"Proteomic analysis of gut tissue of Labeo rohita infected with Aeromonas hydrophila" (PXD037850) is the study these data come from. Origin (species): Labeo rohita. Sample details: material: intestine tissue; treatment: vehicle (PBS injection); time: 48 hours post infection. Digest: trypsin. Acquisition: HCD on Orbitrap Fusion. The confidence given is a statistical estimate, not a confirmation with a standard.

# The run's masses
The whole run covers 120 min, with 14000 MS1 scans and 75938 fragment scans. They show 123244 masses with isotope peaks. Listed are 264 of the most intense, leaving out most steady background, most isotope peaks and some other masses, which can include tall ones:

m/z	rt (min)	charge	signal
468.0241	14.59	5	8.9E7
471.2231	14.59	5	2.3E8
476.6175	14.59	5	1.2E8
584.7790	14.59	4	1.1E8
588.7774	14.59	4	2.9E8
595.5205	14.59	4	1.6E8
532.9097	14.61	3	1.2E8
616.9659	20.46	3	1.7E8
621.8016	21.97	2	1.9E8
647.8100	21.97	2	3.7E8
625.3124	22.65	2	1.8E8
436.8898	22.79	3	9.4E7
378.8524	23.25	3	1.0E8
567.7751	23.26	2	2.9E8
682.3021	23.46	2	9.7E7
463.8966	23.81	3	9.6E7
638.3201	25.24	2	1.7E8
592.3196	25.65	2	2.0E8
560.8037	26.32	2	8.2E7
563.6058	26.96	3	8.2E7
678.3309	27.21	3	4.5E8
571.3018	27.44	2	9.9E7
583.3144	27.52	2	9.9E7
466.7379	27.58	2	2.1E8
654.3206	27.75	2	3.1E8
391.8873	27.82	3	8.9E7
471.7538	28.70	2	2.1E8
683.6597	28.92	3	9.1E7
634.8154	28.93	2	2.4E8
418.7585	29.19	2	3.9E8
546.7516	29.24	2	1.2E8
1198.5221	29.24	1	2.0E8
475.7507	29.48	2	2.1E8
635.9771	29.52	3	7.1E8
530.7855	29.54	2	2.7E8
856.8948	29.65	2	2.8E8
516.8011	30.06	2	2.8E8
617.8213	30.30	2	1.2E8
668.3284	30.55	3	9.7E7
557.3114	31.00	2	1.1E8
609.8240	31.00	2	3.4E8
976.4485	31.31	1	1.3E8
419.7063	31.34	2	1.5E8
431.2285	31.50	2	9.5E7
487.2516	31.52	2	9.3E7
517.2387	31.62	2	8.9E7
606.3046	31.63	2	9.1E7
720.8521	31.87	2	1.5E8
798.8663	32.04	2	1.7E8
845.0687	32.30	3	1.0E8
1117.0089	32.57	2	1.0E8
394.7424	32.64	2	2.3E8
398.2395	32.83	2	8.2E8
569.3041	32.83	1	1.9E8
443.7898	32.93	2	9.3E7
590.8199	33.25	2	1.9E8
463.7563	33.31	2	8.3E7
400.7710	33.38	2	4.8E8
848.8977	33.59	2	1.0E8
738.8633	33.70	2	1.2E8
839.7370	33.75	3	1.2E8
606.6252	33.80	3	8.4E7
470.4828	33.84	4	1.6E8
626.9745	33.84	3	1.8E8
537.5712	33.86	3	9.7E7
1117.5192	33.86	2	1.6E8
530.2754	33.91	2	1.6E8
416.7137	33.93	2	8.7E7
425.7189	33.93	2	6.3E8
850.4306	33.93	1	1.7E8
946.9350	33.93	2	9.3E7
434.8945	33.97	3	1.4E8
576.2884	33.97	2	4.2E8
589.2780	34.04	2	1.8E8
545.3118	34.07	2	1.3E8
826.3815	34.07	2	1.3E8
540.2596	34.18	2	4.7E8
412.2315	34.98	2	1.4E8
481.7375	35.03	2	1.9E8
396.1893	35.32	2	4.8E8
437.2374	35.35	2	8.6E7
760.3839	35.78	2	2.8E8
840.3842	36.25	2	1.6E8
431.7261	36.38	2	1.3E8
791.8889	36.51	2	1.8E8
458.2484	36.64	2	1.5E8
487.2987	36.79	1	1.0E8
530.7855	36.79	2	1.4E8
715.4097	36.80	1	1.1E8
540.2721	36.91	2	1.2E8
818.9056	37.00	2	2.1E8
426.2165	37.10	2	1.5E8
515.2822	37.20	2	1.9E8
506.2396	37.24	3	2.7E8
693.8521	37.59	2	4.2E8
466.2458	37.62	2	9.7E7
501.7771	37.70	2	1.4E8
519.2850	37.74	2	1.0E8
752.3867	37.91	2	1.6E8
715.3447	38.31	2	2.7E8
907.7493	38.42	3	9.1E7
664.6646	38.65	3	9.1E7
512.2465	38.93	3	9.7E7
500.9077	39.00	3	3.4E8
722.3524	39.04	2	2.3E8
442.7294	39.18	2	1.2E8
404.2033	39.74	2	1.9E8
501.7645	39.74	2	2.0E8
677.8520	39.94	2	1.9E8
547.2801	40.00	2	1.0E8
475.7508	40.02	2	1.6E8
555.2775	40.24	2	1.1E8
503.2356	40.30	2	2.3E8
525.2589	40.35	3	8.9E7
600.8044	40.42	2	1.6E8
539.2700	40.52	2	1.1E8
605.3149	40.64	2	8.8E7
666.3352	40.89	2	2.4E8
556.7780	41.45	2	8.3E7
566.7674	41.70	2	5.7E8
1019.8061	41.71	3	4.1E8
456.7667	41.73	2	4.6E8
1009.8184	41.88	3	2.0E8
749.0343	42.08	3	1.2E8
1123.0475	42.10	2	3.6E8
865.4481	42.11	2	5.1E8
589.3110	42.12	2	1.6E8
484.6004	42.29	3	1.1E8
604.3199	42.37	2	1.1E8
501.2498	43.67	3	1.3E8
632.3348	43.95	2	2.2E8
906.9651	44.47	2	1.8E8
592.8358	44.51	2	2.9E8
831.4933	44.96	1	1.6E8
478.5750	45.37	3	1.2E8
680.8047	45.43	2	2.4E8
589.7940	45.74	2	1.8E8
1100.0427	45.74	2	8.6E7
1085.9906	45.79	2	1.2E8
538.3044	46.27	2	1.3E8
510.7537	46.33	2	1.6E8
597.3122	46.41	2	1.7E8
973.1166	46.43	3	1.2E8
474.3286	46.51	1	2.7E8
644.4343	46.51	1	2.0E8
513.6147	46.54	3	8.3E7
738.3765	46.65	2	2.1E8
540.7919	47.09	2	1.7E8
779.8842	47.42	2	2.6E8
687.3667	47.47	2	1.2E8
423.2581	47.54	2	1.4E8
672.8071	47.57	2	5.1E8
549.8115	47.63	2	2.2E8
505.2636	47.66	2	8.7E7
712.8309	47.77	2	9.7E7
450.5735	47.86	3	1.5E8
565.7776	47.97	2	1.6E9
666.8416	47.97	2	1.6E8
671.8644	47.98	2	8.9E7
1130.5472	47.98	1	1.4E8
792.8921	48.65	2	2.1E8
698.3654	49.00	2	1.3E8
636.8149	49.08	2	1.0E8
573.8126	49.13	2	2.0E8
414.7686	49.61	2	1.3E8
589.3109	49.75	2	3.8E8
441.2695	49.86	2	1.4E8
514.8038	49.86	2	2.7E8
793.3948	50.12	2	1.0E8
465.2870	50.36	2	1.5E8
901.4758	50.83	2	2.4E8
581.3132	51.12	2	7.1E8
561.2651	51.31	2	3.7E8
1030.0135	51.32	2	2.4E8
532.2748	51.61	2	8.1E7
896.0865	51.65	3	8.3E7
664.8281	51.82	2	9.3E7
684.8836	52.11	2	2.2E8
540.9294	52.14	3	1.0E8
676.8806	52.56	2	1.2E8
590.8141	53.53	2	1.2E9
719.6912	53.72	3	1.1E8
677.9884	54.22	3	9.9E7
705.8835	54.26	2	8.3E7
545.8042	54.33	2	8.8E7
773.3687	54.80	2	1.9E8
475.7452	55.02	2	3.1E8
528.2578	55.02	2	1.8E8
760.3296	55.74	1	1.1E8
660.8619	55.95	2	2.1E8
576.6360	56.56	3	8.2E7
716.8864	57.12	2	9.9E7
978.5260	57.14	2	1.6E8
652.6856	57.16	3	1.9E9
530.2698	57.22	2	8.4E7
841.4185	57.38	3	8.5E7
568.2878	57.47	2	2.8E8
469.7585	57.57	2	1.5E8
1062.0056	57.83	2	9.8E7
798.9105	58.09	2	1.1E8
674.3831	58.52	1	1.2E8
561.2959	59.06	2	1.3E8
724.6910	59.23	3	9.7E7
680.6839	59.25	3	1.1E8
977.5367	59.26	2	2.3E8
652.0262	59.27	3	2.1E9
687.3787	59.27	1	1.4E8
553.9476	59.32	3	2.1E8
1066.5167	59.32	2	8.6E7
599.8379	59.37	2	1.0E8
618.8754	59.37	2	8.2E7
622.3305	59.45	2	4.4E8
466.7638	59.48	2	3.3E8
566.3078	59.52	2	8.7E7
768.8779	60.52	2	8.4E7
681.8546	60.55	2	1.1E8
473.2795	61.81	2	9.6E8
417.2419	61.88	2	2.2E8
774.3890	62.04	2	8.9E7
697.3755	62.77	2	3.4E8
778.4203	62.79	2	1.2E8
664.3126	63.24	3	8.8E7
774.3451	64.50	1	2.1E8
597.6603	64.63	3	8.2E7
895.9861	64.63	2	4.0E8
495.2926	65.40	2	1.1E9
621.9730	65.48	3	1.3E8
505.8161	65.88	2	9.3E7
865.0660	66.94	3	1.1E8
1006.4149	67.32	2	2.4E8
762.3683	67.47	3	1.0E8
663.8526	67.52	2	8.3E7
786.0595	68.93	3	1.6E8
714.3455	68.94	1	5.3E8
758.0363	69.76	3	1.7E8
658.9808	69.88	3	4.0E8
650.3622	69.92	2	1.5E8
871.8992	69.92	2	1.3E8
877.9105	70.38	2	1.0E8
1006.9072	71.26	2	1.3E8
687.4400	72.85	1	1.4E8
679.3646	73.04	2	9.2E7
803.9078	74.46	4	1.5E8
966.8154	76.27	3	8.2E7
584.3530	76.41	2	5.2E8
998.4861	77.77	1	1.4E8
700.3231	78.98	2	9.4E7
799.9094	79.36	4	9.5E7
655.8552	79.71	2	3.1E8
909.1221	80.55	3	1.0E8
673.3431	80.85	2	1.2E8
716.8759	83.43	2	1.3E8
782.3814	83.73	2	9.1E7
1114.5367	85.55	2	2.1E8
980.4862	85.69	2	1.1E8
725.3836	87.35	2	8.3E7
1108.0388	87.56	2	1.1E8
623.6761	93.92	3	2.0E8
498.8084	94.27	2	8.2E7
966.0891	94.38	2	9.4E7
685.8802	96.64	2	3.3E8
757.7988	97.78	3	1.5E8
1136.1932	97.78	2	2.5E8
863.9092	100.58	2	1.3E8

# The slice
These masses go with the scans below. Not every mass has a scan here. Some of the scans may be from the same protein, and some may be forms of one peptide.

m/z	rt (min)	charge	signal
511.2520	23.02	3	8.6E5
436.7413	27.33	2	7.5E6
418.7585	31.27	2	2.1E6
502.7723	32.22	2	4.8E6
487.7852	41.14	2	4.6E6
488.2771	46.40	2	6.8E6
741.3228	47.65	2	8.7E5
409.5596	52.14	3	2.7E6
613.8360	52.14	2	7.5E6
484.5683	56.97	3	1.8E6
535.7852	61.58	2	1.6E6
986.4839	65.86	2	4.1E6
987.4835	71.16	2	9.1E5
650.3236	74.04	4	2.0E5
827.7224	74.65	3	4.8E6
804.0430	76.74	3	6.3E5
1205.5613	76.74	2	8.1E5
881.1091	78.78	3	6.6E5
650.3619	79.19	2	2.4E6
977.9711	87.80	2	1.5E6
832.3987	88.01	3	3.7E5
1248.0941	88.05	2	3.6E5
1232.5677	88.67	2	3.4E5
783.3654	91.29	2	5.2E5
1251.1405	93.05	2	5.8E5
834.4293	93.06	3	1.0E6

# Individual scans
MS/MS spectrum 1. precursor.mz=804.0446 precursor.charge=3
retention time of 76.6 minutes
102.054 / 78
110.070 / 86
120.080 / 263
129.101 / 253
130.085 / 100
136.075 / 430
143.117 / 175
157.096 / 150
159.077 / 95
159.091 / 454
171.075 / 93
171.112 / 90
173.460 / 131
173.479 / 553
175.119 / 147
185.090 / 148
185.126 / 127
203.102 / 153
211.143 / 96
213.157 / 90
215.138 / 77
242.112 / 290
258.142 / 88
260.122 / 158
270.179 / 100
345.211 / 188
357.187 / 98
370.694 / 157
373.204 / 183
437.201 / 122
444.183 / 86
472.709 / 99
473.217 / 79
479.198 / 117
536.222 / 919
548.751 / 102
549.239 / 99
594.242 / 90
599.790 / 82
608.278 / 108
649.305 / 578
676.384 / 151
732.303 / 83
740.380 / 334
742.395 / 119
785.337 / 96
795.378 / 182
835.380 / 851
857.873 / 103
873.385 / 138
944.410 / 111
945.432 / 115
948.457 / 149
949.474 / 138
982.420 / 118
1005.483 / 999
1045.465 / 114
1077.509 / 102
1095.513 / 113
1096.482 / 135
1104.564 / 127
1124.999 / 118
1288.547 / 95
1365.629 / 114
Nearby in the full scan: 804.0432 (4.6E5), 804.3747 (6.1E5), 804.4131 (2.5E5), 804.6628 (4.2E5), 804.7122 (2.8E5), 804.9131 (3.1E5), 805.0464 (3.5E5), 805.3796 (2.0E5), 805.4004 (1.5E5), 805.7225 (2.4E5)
Peptide: IASEETNQATC[Carbamidomethyl]TVGLWIGC[Carbamidomethyl]GSR - high, 99%
Assigned peaks: 102.054 Imm-E, 129.101 internal VG-CO, 143.117 internal GL-CO, 157.096 internal VG, 159.077 internal AS, 159.091 Imm-W, 171.112 internal GL, 175.119 y1, 185.126 b2, 258.142 internal TVG, 270.179 internal VGL, 357.187 internal GLW, 479.198 y4, 536.222 y5, 649.305 y6, 835.380 y7, 873.385 b8, 944.410 b9, 948.457 y8, 1005.483 y9, 1045.465 b10, 1104.564 y10, 1288.547 b12-H2O, 1365.629 y12

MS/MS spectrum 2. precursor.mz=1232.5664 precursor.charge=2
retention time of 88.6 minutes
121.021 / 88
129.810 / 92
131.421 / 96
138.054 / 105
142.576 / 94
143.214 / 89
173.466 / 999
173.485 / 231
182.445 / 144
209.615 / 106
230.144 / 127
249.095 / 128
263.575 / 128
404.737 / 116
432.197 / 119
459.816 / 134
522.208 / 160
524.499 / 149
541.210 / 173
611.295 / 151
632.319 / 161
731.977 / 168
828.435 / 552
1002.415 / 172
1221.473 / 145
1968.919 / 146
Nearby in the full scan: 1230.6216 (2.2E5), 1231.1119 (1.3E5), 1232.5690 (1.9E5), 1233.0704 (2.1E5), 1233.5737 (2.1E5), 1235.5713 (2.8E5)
Peptide: [Gln->pyro-Glu]-QHFSGVSFEYEGDAVPVLSPC[Carbamidomethyl]R - low, 60%
Assigned peaks: 249.095 b2, 432.197 y3, 522.208 b5-H2O, 632.319 y5, 828.435 y7, 1002.415 b9

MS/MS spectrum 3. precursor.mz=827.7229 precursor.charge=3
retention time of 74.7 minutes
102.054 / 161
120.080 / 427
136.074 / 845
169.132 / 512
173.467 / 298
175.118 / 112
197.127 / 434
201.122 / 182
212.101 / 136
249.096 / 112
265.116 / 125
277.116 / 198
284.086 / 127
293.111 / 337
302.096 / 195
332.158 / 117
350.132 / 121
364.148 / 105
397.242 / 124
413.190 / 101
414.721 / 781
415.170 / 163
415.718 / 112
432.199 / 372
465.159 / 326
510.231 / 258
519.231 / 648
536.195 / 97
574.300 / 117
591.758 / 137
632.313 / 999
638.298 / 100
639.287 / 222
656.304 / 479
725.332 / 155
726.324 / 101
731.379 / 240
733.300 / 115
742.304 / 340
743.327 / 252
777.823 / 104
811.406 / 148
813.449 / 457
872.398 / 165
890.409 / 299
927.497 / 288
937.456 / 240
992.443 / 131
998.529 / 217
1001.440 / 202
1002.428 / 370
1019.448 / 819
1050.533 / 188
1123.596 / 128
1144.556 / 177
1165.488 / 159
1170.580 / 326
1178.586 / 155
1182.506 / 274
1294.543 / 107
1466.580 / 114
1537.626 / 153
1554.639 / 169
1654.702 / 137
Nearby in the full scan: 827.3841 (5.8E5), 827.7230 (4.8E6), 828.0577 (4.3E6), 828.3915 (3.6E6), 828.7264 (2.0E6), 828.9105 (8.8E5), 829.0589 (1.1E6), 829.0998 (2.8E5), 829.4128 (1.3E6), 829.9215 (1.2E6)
Peptide: QHFSGVSFEYEGDAVPVLSPC[Carbamidomethyl]R - high, 99%
Assigned peaks: 102.054 Imm-E, 120.080 Imm-F, 136.074 Imm-Y, 169.132 internal VP-CO, 175.118 y1, 197.127 internal VP, 201.122 internal LS, 249.096 b2-NH3, 265.116 internal EY-CO, 277.116 internal FE, 284.086 internal EGD-H2O, 293.111 internal EY, 302.096 internal EGD, 350.132 internal YEG, 364.148 internal SFE, 397.242 internal PVLS, 413.190 b3, 414.721 y7++, 415.170 y3-NH3, 432.199 y3, 465.159 internal YEGD, 510.231 b9++, 519.231 y4, 591.758 b10++, 632.313 y5, 638.298 b6-H2O, 639.287 b6-NH3, 656.304 b6, 725.332 b7-H2O, 731.379 y6, 733.300 b13-H2O++, 742.304 b13++, 777.823 b14++, 811.406 y7-NH3, 872.398 b8-H2O, 890.409 b8, 927.497 y8, 998.529 y9, 1001.440 b9-H2O, 1002.428 b9-NH3, 1019.448 b9, 1165.488 b10-NH3, 1170.580 y11, 1182.506 b10, 1466.580 b13-NH3, 1537.626 b14-NH3, 1554.639 b14

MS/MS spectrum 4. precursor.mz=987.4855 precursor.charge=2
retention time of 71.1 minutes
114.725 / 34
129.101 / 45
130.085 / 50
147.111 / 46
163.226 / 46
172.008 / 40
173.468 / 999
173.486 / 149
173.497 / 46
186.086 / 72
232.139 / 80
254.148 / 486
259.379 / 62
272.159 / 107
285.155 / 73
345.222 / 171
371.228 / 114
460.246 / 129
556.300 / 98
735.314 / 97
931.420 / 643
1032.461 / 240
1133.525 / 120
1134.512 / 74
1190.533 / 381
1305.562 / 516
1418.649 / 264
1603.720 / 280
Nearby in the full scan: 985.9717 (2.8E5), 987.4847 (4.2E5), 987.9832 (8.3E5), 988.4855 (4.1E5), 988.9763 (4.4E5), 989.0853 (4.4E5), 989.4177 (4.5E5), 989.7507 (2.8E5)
Peptide: ASLVGQLN[Deamidated]GTTPVC[Carbamidomethyl]DDIGR - high, 99%
Assigned peaks: 186.086 internal GQ, 232.139 y2, 254.148 b3-H2O, 272.159 b3, 285.155 internal VGQ, 345.222 y3, 371.228 b4, 460.246 y4, 556.300 b6, 735.314 y6, 931.420 y8, 1032.461 y9, 1133.525 y10, 1190.533 y11, 1305.562 y12, 1418.649 y13, 1603.720 y15

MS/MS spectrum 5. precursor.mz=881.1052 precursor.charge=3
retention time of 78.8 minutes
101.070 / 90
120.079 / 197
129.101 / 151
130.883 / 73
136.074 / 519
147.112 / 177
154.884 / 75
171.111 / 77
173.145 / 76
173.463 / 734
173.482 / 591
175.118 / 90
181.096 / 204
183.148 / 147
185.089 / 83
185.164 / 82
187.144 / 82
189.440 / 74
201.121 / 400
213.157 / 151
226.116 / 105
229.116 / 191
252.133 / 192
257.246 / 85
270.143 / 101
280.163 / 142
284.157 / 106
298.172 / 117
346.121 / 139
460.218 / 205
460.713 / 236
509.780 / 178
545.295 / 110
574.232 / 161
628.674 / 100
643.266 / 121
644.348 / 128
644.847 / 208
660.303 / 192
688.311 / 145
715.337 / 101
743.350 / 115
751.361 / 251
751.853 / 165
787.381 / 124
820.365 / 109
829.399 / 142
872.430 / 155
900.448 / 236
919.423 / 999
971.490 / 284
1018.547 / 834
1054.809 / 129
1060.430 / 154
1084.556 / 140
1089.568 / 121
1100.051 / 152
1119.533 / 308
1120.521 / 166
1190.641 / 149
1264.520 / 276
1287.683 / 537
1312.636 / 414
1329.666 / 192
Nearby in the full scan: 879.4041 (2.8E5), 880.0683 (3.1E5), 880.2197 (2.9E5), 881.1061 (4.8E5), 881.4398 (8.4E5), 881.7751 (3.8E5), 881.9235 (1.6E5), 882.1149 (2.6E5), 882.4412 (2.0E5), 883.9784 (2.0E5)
Peptide: none found

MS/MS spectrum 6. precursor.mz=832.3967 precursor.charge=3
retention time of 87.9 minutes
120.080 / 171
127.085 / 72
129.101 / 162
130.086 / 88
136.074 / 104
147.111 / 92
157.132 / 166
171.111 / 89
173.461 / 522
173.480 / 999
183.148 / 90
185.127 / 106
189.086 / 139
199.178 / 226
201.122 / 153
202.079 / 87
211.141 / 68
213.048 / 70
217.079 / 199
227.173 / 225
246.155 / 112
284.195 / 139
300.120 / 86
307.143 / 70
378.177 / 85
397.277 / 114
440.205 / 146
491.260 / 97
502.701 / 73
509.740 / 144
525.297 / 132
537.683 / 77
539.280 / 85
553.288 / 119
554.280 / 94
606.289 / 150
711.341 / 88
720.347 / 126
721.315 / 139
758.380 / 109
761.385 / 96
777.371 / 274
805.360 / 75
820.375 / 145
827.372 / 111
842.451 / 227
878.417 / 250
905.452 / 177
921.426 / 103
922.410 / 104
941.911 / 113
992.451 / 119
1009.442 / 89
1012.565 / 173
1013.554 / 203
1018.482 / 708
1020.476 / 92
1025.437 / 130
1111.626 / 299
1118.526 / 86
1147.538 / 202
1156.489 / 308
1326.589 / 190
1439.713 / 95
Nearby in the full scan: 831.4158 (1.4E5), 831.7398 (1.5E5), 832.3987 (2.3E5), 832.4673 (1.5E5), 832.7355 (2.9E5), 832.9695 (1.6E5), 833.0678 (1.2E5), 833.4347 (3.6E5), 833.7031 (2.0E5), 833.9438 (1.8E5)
Peptide: AIVTDNFLC[Carbamidomethyl]SGGIEPTVDDIAC[Carbamidomethyl]K - high, 99%
Assigned peaks: 120.080 Imm-F, 129.101 y1-H2O, 130.086 y1-NH3, 147.111 y1, 157.132 a2, 185.127 b2, 202.079 internal SGG, 284.195 b3, 307.143 y2, 378.177 y3, 491.260 y4, 509.740 y9++, 606.289 y5, 721.315 y6, 761.385 b7, 820.375 y7, 921.426 y8, 1018.482 y9, 1147.538 y10

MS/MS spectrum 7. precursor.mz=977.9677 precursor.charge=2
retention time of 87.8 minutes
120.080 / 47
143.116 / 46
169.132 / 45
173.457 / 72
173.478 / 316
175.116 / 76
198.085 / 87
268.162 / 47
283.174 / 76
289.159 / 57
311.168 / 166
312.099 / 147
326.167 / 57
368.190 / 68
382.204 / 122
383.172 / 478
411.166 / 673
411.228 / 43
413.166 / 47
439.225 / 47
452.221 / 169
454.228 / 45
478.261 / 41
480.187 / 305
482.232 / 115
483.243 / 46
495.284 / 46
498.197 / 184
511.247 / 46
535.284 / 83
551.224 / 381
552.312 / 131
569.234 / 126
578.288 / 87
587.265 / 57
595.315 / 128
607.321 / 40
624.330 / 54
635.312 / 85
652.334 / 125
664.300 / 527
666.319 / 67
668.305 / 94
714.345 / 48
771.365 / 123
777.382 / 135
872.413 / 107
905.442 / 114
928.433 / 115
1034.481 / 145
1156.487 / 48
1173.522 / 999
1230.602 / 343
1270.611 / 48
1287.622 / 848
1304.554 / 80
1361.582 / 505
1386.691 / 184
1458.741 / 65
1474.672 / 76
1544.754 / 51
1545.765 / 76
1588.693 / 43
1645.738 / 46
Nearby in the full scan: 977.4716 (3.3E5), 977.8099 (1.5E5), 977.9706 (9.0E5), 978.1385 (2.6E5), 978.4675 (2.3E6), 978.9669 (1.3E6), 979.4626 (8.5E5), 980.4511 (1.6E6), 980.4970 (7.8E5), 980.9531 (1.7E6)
Peptide: C[Pyro-carbamidomethyl]PAVSAVGPVEQLPDYNR - medium, 70%
Assigned peaks: 175.116 y1, 268.162 internal PAV, 289.159 y2, 312.099 b3, 326.167 internal PVE, 383.172 a4, 411.166 b4, 452.221 y3, 454.228 internal PVEQ, 480.187 b5-H2O, 498.197 b5, 551.224 b6-H2O, 569.234 b6, 635.312 y11-H2O++, 664.300 y5, 668.305 b7, 777.382 y6, 905.442 y7, 1034.481 y8, 1230.602 y10, 1287.622 y11, 1386.691 y12, 1544.754 y14, 1545.765 y14 iso1

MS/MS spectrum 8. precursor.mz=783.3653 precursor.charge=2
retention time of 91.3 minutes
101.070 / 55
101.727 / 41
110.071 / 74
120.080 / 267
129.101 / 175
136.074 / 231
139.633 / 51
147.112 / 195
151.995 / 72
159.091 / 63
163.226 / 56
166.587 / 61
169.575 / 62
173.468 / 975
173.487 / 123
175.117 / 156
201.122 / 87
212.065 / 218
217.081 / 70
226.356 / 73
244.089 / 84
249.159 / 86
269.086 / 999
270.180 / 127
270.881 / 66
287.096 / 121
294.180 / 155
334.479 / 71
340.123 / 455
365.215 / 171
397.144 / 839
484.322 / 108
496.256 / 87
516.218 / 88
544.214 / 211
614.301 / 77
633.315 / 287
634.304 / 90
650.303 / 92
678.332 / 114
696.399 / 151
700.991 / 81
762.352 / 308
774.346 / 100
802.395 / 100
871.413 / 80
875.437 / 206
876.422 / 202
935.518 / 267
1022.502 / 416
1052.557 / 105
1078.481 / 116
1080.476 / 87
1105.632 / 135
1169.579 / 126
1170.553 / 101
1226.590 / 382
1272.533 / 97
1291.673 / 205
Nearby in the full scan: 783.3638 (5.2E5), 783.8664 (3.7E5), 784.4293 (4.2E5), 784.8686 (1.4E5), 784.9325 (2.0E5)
Peptide: N[Ammonia-loss]NGAGFFLEHMAFK - very low, 35%; alternatively NN[Ammonia-loss]GAGFFLEHMAFK - very low, 35%
Positional isomers that this scan does not fully resolve.
Assigned peaks (top candidate): 110.071 Imm-H, 120.080 Imm-F, 129.101 y1-H2O, 147.112 y1, 212.065 b2, 269.086 b3, 294.180 y2, 340.123 b4, 365.215 y3, 397.144 b5, 496.256 y4, 516.218 a6, 544.214 b6, 633.315 y5, 762.352 y6, 774.346 p-H2O++, 875.437 y7, 1022.502 y8, 1169.579 y9, 1226.590 y10, 1272.533 b12

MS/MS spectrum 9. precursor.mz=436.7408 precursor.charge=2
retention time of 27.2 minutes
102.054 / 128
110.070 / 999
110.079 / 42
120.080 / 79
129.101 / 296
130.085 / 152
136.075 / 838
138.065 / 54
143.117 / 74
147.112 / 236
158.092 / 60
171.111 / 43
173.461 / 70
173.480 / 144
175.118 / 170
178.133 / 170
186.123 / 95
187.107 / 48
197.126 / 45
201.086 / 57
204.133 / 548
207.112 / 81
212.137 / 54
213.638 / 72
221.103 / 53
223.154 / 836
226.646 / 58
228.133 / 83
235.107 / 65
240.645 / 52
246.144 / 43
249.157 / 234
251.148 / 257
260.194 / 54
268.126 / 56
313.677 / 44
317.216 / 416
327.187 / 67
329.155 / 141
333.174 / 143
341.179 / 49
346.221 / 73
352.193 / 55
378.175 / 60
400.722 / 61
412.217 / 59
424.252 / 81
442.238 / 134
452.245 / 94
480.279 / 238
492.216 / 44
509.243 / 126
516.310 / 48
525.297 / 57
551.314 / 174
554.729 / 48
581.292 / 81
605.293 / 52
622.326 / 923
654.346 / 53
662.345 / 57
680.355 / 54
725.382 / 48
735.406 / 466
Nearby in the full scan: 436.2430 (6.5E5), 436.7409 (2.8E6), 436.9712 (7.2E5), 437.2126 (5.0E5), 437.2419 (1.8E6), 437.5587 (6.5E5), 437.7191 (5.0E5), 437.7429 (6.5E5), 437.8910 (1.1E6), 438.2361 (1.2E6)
Peptide: HILNYGR - fairly high, 95%
Assigned peaks: 110.070 Imm-H, 136.075 Imm-Y, 158.092 y1-NH3, 175.118 y1, 223.154 a2, 228.133 internal LN, 251.148 b2, 346.221 b3-H2O, 378.175 y3-NH3, 492.216 y4-NH3, 509.243 y4, 622.326 y5, 735.406 y6

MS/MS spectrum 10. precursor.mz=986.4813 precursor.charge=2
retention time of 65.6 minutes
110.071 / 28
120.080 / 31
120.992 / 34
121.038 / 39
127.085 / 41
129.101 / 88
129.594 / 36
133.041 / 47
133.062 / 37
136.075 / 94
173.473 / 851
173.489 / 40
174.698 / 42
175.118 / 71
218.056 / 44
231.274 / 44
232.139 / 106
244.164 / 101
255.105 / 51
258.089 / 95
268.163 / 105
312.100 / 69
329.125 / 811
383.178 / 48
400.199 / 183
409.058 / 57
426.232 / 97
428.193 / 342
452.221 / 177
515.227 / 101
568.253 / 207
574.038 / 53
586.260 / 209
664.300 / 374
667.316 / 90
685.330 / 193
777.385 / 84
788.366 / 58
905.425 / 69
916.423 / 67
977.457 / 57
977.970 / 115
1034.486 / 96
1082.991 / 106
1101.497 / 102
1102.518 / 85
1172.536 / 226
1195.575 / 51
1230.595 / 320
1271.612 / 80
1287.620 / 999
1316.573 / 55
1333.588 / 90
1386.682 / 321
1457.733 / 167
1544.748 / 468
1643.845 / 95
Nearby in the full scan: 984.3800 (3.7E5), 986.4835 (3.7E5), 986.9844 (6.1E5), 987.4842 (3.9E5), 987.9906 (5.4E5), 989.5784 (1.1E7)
Peptide: C[Carbamidomethyl]PAVSAVGPVEQLPDYNR - high, 99%
Assigned peaks: 133.041 a1, 136.075 Imm-Y, 175.118 y1, 258.089 b2, 268.163 internal PAV, 329.125 b3, 400.199 a4, 426.232 internal PAVSA, 428.193 b4, 452.221 y3, 515.227 b5, 568.253 b6-H2O, 586.260 b6, 664.300 y5, 667.316 b7-H2O, 685.330 b7, 777.385 y6, 905.425 y7, 977.457 p-H2O++, 977.970 p-NH3++, 1034.486 y8, 1195.575 b12, 1230.595 y10, 1287.620 y11, 1386.682 y12, 1457.733 y13, 1544.748 y14, 1643.845 y15

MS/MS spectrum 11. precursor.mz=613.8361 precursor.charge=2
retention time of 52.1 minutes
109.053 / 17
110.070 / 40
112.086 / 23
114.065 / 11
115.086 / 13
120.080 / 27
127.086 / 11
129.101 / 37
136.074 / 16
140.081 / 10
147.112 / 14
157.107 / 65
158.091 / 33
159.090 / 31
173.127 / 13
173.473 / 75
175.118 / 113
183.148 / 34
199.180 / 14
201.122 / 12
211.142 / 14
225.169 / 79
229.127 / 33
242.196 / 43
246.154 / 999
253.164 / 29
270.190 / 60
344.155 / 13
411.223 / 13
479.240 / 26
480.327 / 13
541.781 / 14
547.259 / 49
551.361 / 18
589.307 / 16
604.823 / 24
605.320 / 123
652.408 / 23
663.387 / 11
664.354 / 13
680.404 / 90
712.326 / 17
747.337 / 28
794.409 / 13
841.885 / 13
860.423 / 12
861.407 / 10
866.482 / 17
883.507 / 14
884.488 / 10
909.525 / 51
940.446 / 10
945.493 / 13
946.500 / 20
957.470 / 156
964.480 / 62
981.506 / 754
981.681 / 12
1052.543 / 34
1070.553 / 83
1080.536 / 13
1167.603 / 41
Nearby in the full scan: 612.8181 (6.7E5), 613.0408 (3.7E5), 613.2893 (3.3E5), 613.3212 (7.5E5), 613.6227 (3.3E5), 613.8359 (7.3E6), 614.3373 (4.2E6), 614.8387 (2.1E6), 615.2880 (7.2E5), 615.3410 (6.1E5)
Peptide: RIPLAEWDAR - high, 99%
Assigned peaks: 112.086 Imm-R-NH3, 157.107 y1-H2O, 158.091 y1-NH3, 159.090 Imm-W, 175.118 y1, 183.148 internal IP-CO, 211.142 internal IP, 229.127 y2-NH3, 242.196 a2, 246.154 y2, 253.164 b2-NH3, 270.190 b2, 344.155 y3-NH3, 411.223 internal PLAE, 479.240 y8++, 480.327 b4, 547.259 y4, 551.361 b5, 604.823 p-H2O++, 605.320 p-NH3++, 652.408 a6, 680.404 b6, 712.326 internal PLAEWD, 747.337 y6, 860.423 y7, 866.482 b7, 940.446 y8-NH3, 957.470 y8, 964.480 b8-NH3, 981.506 b8, 1052.543 b9, 1070.553 y9

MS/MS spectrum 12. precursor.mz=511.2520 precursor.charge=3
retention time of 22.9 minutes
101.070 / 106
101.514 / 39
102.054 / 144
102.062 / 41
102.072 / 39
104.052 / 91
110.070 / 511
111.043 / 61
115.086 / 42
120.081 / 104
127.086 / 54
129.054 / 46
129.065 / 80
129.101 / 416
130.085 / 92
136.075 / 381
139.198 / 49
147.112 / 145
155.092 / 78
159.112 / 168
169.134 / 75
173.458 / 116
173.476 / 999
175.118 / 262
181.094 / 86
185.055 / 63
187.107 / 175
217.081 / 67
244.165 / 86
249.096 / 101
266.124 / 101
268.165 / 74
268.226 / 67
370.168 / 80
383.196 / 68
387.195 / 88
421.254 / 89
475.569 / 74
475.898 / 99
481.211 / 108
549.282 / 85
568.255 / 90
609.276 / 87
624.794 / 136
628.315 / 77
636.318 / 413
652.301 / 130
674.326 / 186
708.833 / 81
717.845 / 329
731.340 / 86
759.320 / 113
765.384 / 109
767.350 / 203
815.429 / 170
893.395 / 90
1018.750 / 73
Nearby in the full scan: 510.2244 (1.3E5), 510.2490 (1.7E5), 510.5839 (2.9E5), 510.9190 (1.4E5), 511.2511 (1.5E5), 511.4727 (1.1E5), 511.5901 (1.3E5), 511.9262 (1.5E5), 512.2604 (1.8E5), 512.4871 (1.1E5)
Peptide: KHQEELMSSDTVK - fairly high, 90%
Assigned peaks: 101.070 Imm-Q, 102.054 Imm-E, 104.052 Imm-M, 110.070 Imm-H, 129.101 y1-H2O, 130.085 y1-NH3, 147.112 y1, 383.196 b6++, 549.282 y5, 624.794 y11-H2O++, 636.318 y6, 652.301 b5, 765.384 b6, 767.350 y7

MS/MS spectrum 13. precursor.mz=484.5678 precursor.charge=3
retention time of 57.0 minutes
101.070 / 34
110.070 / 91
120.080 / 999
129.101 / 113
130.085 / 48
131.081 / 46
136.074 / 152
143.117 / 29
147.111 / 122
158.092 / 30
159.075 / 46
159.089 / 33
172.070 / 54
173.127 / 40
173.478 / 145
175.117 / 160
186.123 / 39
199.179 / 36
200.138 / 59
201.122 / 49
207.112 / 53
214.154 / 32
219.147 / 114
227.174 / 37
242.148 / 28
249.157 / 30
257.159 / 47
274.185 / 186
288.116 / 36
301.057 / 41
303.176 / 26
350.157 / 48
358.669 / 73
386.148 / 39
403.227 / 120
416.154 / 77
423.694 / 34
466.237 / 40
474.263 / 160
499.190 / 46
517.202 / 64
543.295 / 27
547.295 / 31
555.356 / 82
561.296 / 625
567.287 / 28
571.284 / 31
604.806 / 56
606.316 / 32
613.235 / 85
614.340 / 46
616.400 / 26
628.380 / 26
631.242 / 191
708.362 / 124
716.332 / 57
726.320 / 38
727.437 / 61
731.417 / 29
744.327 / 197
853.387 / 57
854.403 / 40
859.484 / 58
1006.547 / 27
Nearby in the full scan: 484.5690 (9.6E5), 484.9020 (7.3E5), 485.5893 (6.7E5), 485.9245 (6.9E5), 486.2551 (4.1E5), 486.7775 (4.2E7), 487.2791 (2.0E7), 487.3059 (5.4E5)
Peptide: DYHTNLFSAEVR - high, 99%
Assigned peaks: 110.070 Imm-H, 120.080 Imm-F, 131.081 internal SA-CO, 136.074 Imm-Y, 158.092 y1-NH3, 159.075 internal SA, 175.117 y1, 257.159 y2-NH3, 274.185 y2, 288.116 internal SAE, 403.227 y3, 416.154 b3, 466.237 internal HTNL, 474.263 y4, 499.190 b4-H2O, 517.202 b4, 561.296 y5, 613.235 b5-H2O, 631.242 b5, 708.362 y6, 716.332 a6, 726.320 b6-H2O, 744.327 b6

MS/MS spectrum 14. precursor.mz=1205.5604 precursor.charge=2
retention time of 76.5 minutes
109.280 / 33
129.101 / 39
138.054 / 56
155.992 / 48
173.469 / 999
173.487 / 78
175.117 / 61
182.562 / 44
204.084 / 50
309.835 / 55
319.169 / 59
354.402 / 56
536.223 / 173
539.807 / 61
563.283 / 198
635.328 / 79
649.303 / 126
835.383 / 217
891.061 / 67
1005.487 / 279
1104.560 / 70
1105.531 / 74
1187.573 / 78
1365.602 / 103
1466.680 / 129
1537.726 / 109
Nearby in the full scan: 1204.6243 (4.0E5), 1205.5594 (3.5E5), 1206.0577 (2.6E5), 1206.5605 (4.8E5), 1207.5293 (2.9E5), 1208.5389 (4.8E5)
The same neutral mass as scan 1, at another charge and at about the same time. The peaks in common include that scan's y1, y5, y6, y7, y9 and y10.
Peptide: IASEETNQATC[Carbamidomethyl]TVGLWIGC[Carbamidomethyl]GSR - fairly high, 90%
Assigned peaks: 175.117 y1, 319.169 y3, 536.223 y5, 649.303 y6, 835.383 y7, 1005.487 y9, 1104.560 y10, 1466.680 y13, 1537.726 y14

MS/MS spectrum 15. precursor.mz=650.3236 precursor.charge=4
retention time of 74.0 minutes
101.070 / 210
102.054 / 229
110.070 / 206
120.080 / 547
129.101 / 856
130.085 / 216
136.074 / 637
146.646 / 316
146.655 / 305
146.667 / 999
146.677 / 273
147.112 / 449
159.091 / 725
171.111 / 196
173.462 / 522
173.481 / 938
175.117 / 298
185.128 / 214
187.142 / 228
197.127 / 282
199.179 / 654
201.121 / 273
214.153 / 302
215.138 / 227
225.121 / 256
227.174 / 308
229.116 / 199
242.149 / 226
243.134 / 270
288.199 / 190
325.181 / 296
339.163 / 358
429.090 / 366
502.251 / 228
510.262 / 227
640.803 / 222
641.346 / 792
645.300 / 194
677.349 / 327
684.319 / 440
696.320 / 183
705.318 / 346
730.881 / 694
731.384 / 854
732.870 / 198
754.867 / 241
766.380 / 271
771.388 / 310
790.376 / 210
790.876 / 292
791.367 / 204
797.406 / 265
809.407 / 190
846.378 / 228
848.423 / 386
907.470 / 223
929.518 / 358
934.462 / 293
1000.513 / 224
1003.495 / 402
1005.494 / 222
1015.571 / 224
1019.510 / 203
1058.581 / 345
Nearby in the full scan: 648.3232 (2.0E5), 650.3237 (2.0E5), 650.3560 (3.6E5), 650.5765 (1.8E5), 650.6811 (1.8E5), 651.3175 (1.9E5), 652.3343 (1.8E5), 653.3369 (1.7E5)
Peptide: KHPQSALEQAVESMGAHLSAYTSR - fairly high, 90%
Assigned peaks: 101.070 Imm-Q, 102.054 Imm-E, 110.070 Imm-H, 136.074 Imm-Y, 175.117 y1, 325.181 b6++, 510.262 b9++, 640.803 y12++, 684.319 y6, 696.320 y13-H2O++, 705.318 y13++, 754.867 y14++, 790.376 y15++, 790.876 y15++ iso1, 797.406 y7, 934.462 y8, 1005.494 y9, 1019.510 b9

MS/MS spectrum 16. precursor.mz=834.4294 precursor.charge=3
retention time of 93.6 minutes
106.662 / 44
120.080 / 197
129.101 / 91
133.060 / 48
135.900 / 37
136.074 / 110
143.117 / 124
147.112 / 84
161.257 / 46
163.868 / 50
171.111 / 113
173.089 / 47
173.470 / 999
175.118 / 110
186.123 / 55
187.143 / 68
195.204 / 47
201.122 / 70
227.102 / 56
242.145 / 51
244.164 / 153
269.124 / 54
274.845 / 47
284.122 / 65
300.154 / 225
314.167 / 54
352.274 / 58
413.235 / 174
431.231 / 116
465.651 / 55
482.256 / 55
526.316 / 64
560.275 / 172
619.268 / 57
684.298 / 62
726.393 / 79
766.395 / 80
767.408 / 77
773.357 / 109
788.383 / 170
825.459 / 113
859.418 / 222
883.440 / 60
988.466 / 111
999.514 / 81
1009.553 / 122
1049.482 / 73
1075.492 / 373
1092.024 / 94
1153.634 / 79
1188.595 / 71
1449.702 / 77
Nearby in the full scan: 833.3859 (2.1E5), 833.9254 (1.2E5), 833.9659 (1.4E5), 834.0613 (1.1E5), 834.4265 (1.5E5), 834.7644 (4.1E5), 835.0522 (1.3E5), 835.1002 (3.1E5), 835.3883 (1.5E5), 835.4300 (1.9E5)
Peptide: AVELLAEVVQSSSLSEADIEQQR - high, 99%
Assigned peaks: 143.117 a2, 171.111 b2, 175.118 y1, 300.154 b3, 314.167 internal LAE, 413.235 b4, 431.231 y3, 526.316 b5, 560.275 y4, 726.393 b7, 788.383 y6, 825.459 b8, 859.418 y7, 988.466 y8, 1075.492 y9, 1188.595 y10

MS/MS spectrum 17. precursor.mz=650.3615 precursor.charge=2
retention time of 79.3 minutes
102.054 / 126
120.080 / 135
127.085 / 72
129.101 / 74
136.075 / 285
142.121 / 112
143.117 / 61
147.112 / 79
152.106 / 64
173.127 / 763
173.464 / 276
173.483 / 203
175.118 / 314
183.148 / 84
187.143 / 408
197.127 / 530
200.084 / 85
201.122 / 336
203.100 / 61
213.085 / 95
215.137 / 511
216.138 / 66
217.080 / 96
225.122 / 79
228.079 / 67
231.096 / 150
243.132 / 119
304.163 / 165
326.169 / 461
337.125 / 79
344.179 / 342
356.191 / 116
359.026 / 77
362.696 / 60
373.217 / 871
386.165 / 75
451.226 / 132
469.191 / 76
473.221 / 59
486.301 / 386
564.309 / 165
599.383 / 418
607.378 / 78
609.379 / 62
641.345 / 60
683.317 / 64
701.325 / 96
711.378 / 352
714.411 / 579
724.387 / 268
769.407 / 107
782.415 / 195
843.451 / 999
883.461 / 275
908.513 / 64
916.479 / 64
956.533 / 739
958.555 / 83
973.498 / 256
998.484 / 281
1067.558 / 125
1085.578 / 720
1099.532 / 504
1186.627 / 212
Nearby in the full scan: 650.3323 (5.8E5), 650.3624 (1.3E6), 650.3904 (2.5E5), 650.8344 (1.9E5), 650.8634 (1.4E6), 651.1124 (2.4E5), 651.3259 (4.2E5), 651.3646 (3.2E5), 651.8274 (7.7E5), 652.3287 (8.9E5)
Peptide: LTELEDLLPTR - high, 99%
Assigned peaks: 102.054 Imm-E, 175.118 y1, 187.143 a2, 197.127 b2-H2O, 203.100 internal TE-CO, 213.085 internal TE-H2O, 215.137 b2, 225.122 internal EL-H2O, 231.096 internal TE, 243.132 internal EL, 326.169 b3-H2O, 344.179 b3, 356.191 y3-NH3, 373.217 y3, 473.221 internal TELE, 486.301 y4, 599.383 y5, 641.345 p-H2O++, 683.317 b6-H2O, 701.325 b6, 714.411 y6, 843.451 y7, 956.533 y8, 1067.558 y9-H2O, 1085.578 y9, 1186.627 y10
Further peaks fit a co-eluting peptide: SLTDTAFIFER, charge 2, m/z 650.33; its peaks: 201.122 b2, 451.226 y3, 564.309 y4, 711.378 y5, 782.415 y6, 883.461 y7, 998.484 y8, 1099.532 y9

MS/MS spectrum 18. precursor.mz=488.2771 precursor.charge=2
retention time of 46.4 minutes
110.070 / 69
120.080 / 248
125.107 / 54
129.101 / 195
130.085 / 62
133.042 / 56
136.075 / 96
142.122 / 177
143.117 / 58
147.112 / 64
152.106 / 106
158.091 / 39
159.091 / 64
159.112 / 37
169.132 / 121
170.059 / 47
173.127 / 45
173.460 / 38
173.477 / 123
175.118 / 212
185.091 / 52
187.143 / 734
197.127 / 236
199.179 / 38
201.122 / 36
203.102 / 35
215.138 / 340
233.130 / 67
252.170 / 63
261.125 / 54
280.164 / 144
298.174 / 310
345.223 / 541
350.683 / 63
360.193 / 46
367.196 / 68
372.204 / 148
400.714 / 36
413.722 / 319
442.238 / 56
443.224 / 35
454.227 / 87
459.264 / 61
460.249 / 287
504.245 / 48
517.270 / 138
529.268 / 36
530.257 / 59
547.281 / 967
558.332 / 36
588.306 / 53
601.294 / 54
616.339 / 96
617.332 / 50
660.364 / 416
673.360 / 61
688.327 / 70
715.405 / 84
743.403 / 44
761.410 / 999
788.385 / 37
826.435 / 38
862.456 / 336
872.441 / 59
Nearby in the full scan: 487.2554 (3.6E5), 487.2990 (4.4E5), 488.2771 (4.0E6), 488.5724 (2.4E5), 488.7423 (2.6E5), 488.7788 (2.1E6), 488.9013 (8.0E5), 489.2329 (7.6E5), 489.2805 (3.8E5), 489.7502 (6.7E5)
Peptide: LTTLSN[Deamidated]GLR - high, 98%
Assigned peaks: 158.091 y1-NH3, 173.127 internal LS-CO, 175.118 y1, 185.091 internal TT-H2O, 187.143 a2, 197.127 b2-H2O, 201.122 internal LS, 203.102 internal TT, 215.138 b2, 298.174 b3-H2O, 345.223 y3, 372.204 y7-H2O++, 442.238 y4-H2O, 443.224 y4-NH3, 460.249 y4, 529.268 y5-H2O, 530.257 y5-NH3, 547.281 y5, 660.364 y6, 743.403 y7-H2O, 761.410 y7, 862.456 y8

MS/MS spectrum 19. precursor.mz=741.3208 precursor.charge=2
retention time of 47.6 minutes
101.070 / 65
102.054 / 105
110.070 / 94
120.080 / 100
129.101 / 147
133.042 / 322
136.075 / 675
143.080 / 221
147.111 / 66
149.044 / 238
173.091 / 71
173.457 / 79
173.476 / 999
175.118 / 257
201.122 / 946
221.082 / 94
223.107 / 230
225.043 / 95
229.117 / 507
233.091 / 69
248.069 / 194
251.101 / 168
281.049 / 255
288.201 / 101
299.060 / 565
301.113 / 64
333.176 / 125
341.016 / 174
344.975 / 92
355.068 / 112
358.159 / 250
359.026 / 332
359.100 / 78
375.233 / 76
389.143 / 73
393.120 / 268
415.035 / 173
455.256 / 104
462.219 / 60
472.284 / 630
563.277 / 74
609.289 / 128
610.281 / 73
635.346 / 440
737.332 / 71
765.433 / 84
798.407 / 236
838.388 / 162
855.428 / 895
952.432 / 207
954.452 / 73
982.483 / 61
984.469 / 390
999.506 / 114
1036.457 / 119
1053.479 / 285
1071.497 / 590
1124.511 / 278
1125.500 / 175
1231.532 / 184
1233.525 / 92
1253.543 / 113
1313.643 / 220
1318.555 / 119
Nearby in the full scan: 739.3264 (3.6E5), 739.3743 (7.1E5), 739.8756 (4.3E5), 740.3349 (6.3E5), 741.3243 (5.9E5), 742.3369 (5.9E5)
Peptide: YSC[Carbamidomethyl]SEGYYPTVR - high, 99%
Assigned peaks: 102.054 Imm-E, 133.042 Imm-C(cam), 136.075 Imm-Y, 175.118 y1, 223.107 a2, 233.091 b2-H2O, 251.101 b2, 375.233 y3, 393.120 b3-H2O, 455.256 y4-NH3, 472.284 y4, 635.346 y5, 798.407 y6, 855.428 y7, 984.469 y8, 1071.497 y9, 1231.532 y10, 1318.555 y11

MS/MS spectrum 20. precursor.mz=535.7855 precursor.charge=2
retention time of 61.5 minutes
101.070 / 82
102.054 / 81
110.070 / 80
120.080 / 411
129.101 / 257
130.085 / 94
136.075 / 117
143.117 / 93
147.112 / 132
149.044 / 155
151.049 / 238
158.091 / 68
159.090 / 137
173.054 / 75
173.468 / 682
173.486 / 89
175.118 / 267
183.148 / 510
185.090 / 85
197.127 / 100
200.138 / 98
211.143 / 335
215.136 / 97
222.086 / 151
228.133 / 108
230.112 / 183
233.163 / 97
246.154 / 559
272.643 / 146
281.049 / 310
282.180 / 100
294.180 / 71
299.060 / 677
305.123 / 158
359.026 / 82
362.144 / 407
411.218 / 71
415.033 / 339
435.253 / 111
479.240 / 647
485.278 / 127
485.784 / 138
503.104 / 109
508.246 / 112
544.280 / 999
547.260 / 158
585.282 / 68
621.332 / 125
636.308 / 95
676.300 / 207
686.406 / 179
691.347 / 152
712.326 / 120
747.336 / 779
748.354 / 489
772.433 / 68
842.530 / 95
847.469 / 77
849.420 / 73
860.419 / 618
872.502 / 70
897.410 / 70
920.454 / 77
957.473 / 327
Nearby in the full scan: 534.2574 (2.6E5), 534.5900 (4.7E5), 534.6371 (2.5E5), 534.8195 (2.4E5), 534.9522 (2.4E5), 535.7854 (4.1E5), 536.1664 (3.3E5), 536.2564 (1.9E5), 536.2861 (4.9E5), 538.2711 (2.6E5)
Against scan 11, the neutral mass is about 156.10 Da lighter. Shared peaks include that scan's y1, y2, y4, y6, y7, y8 and y8++.
Peptide: IPLAEWDAR - high, 99%
Assigned peaks: 102.054 Imm-E, 158.091 y1-NH3, 159.090 Imm-W, 175.118 y1, 183.148 a2, 211.143 b2, 246.154 y2, 282.180 internal PLA, 411.218 internal PLAE, 479.240 y8++, 547.260 y4, 676.300 y5, 712.326 internal PLAEWD, 747.336 y6, 860.419 y7, 957.473 y8

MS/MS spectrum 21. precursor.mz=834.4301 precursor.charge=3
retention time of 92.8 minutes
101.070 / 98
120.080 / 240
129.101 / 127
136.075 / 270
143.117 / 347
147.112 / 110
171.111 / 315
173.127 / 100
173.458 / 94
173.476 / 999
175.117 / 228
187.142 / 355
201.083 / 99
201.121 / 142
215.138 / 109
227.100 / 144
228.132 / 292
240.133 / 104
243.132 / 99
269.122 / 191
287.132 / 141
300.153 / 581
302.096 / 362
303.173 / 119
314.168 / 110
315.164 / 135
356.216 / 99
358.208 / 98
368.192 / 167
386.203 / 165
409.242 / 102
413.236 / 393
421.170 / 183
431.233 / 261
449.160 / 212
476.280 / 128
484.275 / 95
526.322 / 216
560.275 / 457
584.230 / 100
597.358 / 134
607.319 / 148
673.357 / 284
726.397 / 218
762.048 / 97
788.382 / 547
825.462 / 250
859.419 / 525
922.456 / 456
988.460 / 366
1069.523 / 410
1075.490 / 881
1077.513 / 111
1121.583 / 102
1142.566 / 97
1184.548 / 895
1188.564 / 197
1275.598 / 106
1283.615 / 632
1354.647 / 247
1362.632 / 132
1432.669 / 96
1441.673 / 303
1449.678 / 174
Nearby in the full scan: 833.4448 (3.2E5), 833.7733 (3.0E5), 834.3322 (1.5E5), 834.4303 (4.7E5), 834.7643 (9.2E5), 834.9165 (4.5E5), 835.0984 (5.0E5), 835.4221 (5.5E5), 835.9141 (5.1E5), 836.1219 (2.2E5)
Same precursor as scan 16. The peaks in common include scan 16's b8, y1, y3, y4, y6, y7, y8 and y9.
Peptide: AVELLAEVVQSSSLSEADIEQQR - high, 99%
Assigned peaks: 101.070 Imm-Q, 143.117 a2, 171.111 b2, 173.127 internal SL-CO, 175.117 y1, 201.083 internal AE, 201.121 internal SL, 215.138 internal EL-CO, 228.132 internal VQ, 243.132 internal EL, 300.153 b3, 303.173 y2, 314.168 internal LAE, 315.164 internal VQS, 356.216 internal ELL, 413.236 b4, 431.233 y3, 526.322 b5, 560.275 y4, 597.358 b6, 673.357 y5, 726.397 b7, 788.382 y6, 825.462 b8, 859.419 y7, 988.460 y8, 1075.490 y9, 1188.564 y10, 1275.598 y11, 1362.632 y12, 1449.678 y13

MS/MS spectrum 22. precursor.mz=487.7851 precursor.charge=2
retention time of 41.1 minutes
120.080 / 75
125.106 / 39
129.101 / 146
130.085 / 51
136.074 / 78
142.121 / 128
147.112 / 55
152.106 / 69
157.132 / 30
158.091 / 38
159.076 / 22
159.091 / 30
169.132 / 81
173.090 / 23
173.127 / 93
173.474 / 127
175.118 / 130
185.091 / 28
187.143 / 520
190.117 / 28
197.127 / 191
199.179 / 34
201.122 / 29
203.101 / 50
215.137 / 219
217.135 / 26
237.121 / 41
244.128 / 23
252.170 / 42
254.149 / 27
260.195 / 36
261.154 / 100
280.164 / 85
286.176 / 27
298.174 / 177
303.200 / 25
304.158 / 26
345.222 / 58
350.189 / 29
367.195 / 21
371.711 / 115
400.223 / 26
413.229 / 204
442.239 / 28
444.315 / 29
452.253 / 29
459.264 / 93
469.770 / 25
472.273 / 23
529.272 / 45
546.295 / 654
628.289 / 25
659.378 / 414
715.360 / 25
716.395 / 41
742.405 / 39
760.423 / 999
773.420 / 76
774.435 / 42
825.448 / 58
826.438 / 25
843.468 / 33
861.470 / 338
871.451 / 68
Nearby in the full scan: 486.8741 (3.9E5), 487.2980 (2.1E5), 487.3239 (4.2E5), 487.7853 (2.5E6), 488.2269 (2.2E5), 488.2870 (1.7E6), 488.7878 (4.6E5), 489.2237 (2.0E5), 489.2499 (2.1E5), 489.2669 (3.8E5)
Against scan 18, this peptide measures about 0.98 Da lighter. Shared peaks include that scan's b2, y1 and y3. Shifted by that mass: scan 18's y4 to 459.264, y5 to 546.295, y6 to 659.378, y7 to 760.423, y8 to 861.470.
Peptide: LTTLSNGLR - high, 99%
Assigned peaks: 158.091 y1-NH3, 173.127 internal LS-CO, 175.118 y1, 185.091 internal TT-H2O, 187.143 a2, 197.127 b2-H2O, 201.122 internal LS, 203.101 internal TT, 215.137 b2, 298.174 b3-H2O, 345.222 y3, 371.711 y7-H2O++, 442.239 y4-NH3, 459.264 y4, 529.272 y5-NH3, 546.295 y5, 659.378 y6, 760.423 y7, 843.468 y8-H2O, 861.470 y8

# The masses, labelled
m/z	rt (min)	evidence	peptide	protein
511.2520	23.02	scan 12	KHQEELMSSDTVK	C3/C5 convertase (A0ABQ8KZF9)
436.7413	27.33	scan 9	HILNYGR	Cytochrome b-c1 complex subunit mitochondrial (A0A498MT42)
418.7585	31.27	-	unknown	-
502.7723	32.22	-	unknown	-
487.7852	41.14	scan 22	LTTLSNGLR	Cytochrome b-c1 complex subunit mitochondrial (A0A498MT42)
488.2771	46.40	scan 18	LTTLSN[Deamidated]GLR	Cytochrome b-c1 complex subunit mitochondrial (A0A498MT42)
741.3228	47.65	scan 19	YSC[Carbamidomethyl]SEGYYPTVR	C3/C5 convertase (A0ABQ8KZF9)
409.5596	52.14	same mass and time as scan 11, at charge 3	RIPLAEWDAR	Cytochrome b-c1 complex subunit mitochondrial (A0A498MT42)
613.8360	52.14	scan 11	RIPLAEWDAR	Cytochrome b-c1 complex subunit mitochondrial (A0A498MT42)
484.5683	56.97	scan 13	DYHTNLFSAEVR	C3/C5 convertase (A0ABQ8KZF9)
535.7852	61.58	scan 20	IPLAEWDAR	Cytochrome b-c1 complex subunit mitochondrial (A0A498MT42)
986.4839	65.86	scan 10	C[Carbamidomethyl]PAVSAVGPVEQLPDYNR	Cytochrome b-c1 complex subunit mitochondrial (A0A498MT42)
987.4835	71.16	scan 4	ASLVGQLN[Deamidated]GTTPVC[Carbamidomethyl]DDIGR	Cytochrome b-c1 complex subunit mitochondrial (A0A498MT42)
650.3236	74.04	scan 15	KHPQSALEQAVESMGAHLSAYTSR	Cytochrome b-c1 complex subunit mitochondrial (A0A498MT42)
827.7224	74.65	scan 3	QHFSGVSFEYEGDAVPVLSPC[Carbamidomethyl]R	Cytochrome b-c1 complex subunit mitochondrial (A0A498MT42)
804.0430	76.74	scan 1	IASEETNQATC[Carbamidomethyl]TVGLWIGC[Carbamidomethyl]GSR	Cytochrome b-c1 complex subunit mitochondrial (A0A498MT42)
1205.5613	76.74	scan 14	IASEETNQATC[Carbamidomethyl]TVGLWIGC[Carbamidomethyl]GSR	Cytochrome b-c1 complex subunit mitochondrial (A0A498MT42)
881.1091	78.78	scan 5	unknown	-
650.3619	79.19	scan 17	LTELEDLLPTR	DnaJ-like protein (A0A498ME23)
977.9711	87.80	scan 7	C[Pyro-carbamidomethyl]PAVSAVGPVEQLPDYNR (uncertain)	Cytochrome b-c1 complex subunit mitochondrial (A0A498MT42), if the peptide is right
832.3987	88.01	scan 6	AIVTDNFLC[Carbamidomethyl]SGGIEPTVDDIAC[Carbamidomethyl]K	C3/C5 convertase (A0ABQ8KZF9)
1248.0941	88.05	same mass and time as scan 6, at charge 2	AIVTDNFLC[Carbamidomethyl]SGGIEPTVDDIAC[Carbamidomethyl]K	C3/C5 convertase (A0ABQ8KZF9)
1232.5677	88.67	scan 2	[Gln->pyro-Glu]-QHFSGVSFEYEGDAVPVLSPC[Carbamidomethyl]R (uncertain)	Cytochrome b-c1 complex subunit mitochondrial (A0A498MT42), if the peptide is right
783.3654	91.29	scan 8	N[Ammonia-loss]NGAGFFLEHMAFK (only a guess)	Cytochrome b-c1 complex subunit mitochondrial (A0A498MT42), if the peptide is right
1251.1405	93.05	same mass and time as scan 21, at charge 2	AVELLAEVVQSSSLSEADIEQQR	Cytochrome b-c1 complex subunit mitochondrial (A0A498MT42)
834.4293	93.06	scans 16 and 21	AVELLAEVVQSSSLSEADIEQQR	Cytochrome b-c1 complex subunit mitochondrial (A0A498MT42)

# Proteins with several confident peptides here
- Scans 1, 3, 4, 9, 10, 11, 14, 15, 16, 18, 20, 21 and 22: 10 peptides of Cytochrome b-c1 complex subunit mitochondrial (ROHU_021882, A0A498MT42). These scans cover residues 48-78, 101-124, 141-163, 187-208, 336-371 and 392-409 of its 419 residues. Scans 2, 7 and 8 may belong here too.
- Scans 6, 12, 13 and 19: 4 peptides of C3/C5 convertase (H4Q32_027376, A0ABQ8KZF9). These scans cover residues 51-62, 592-604, 648-670 and 713-724 of its 743 residues.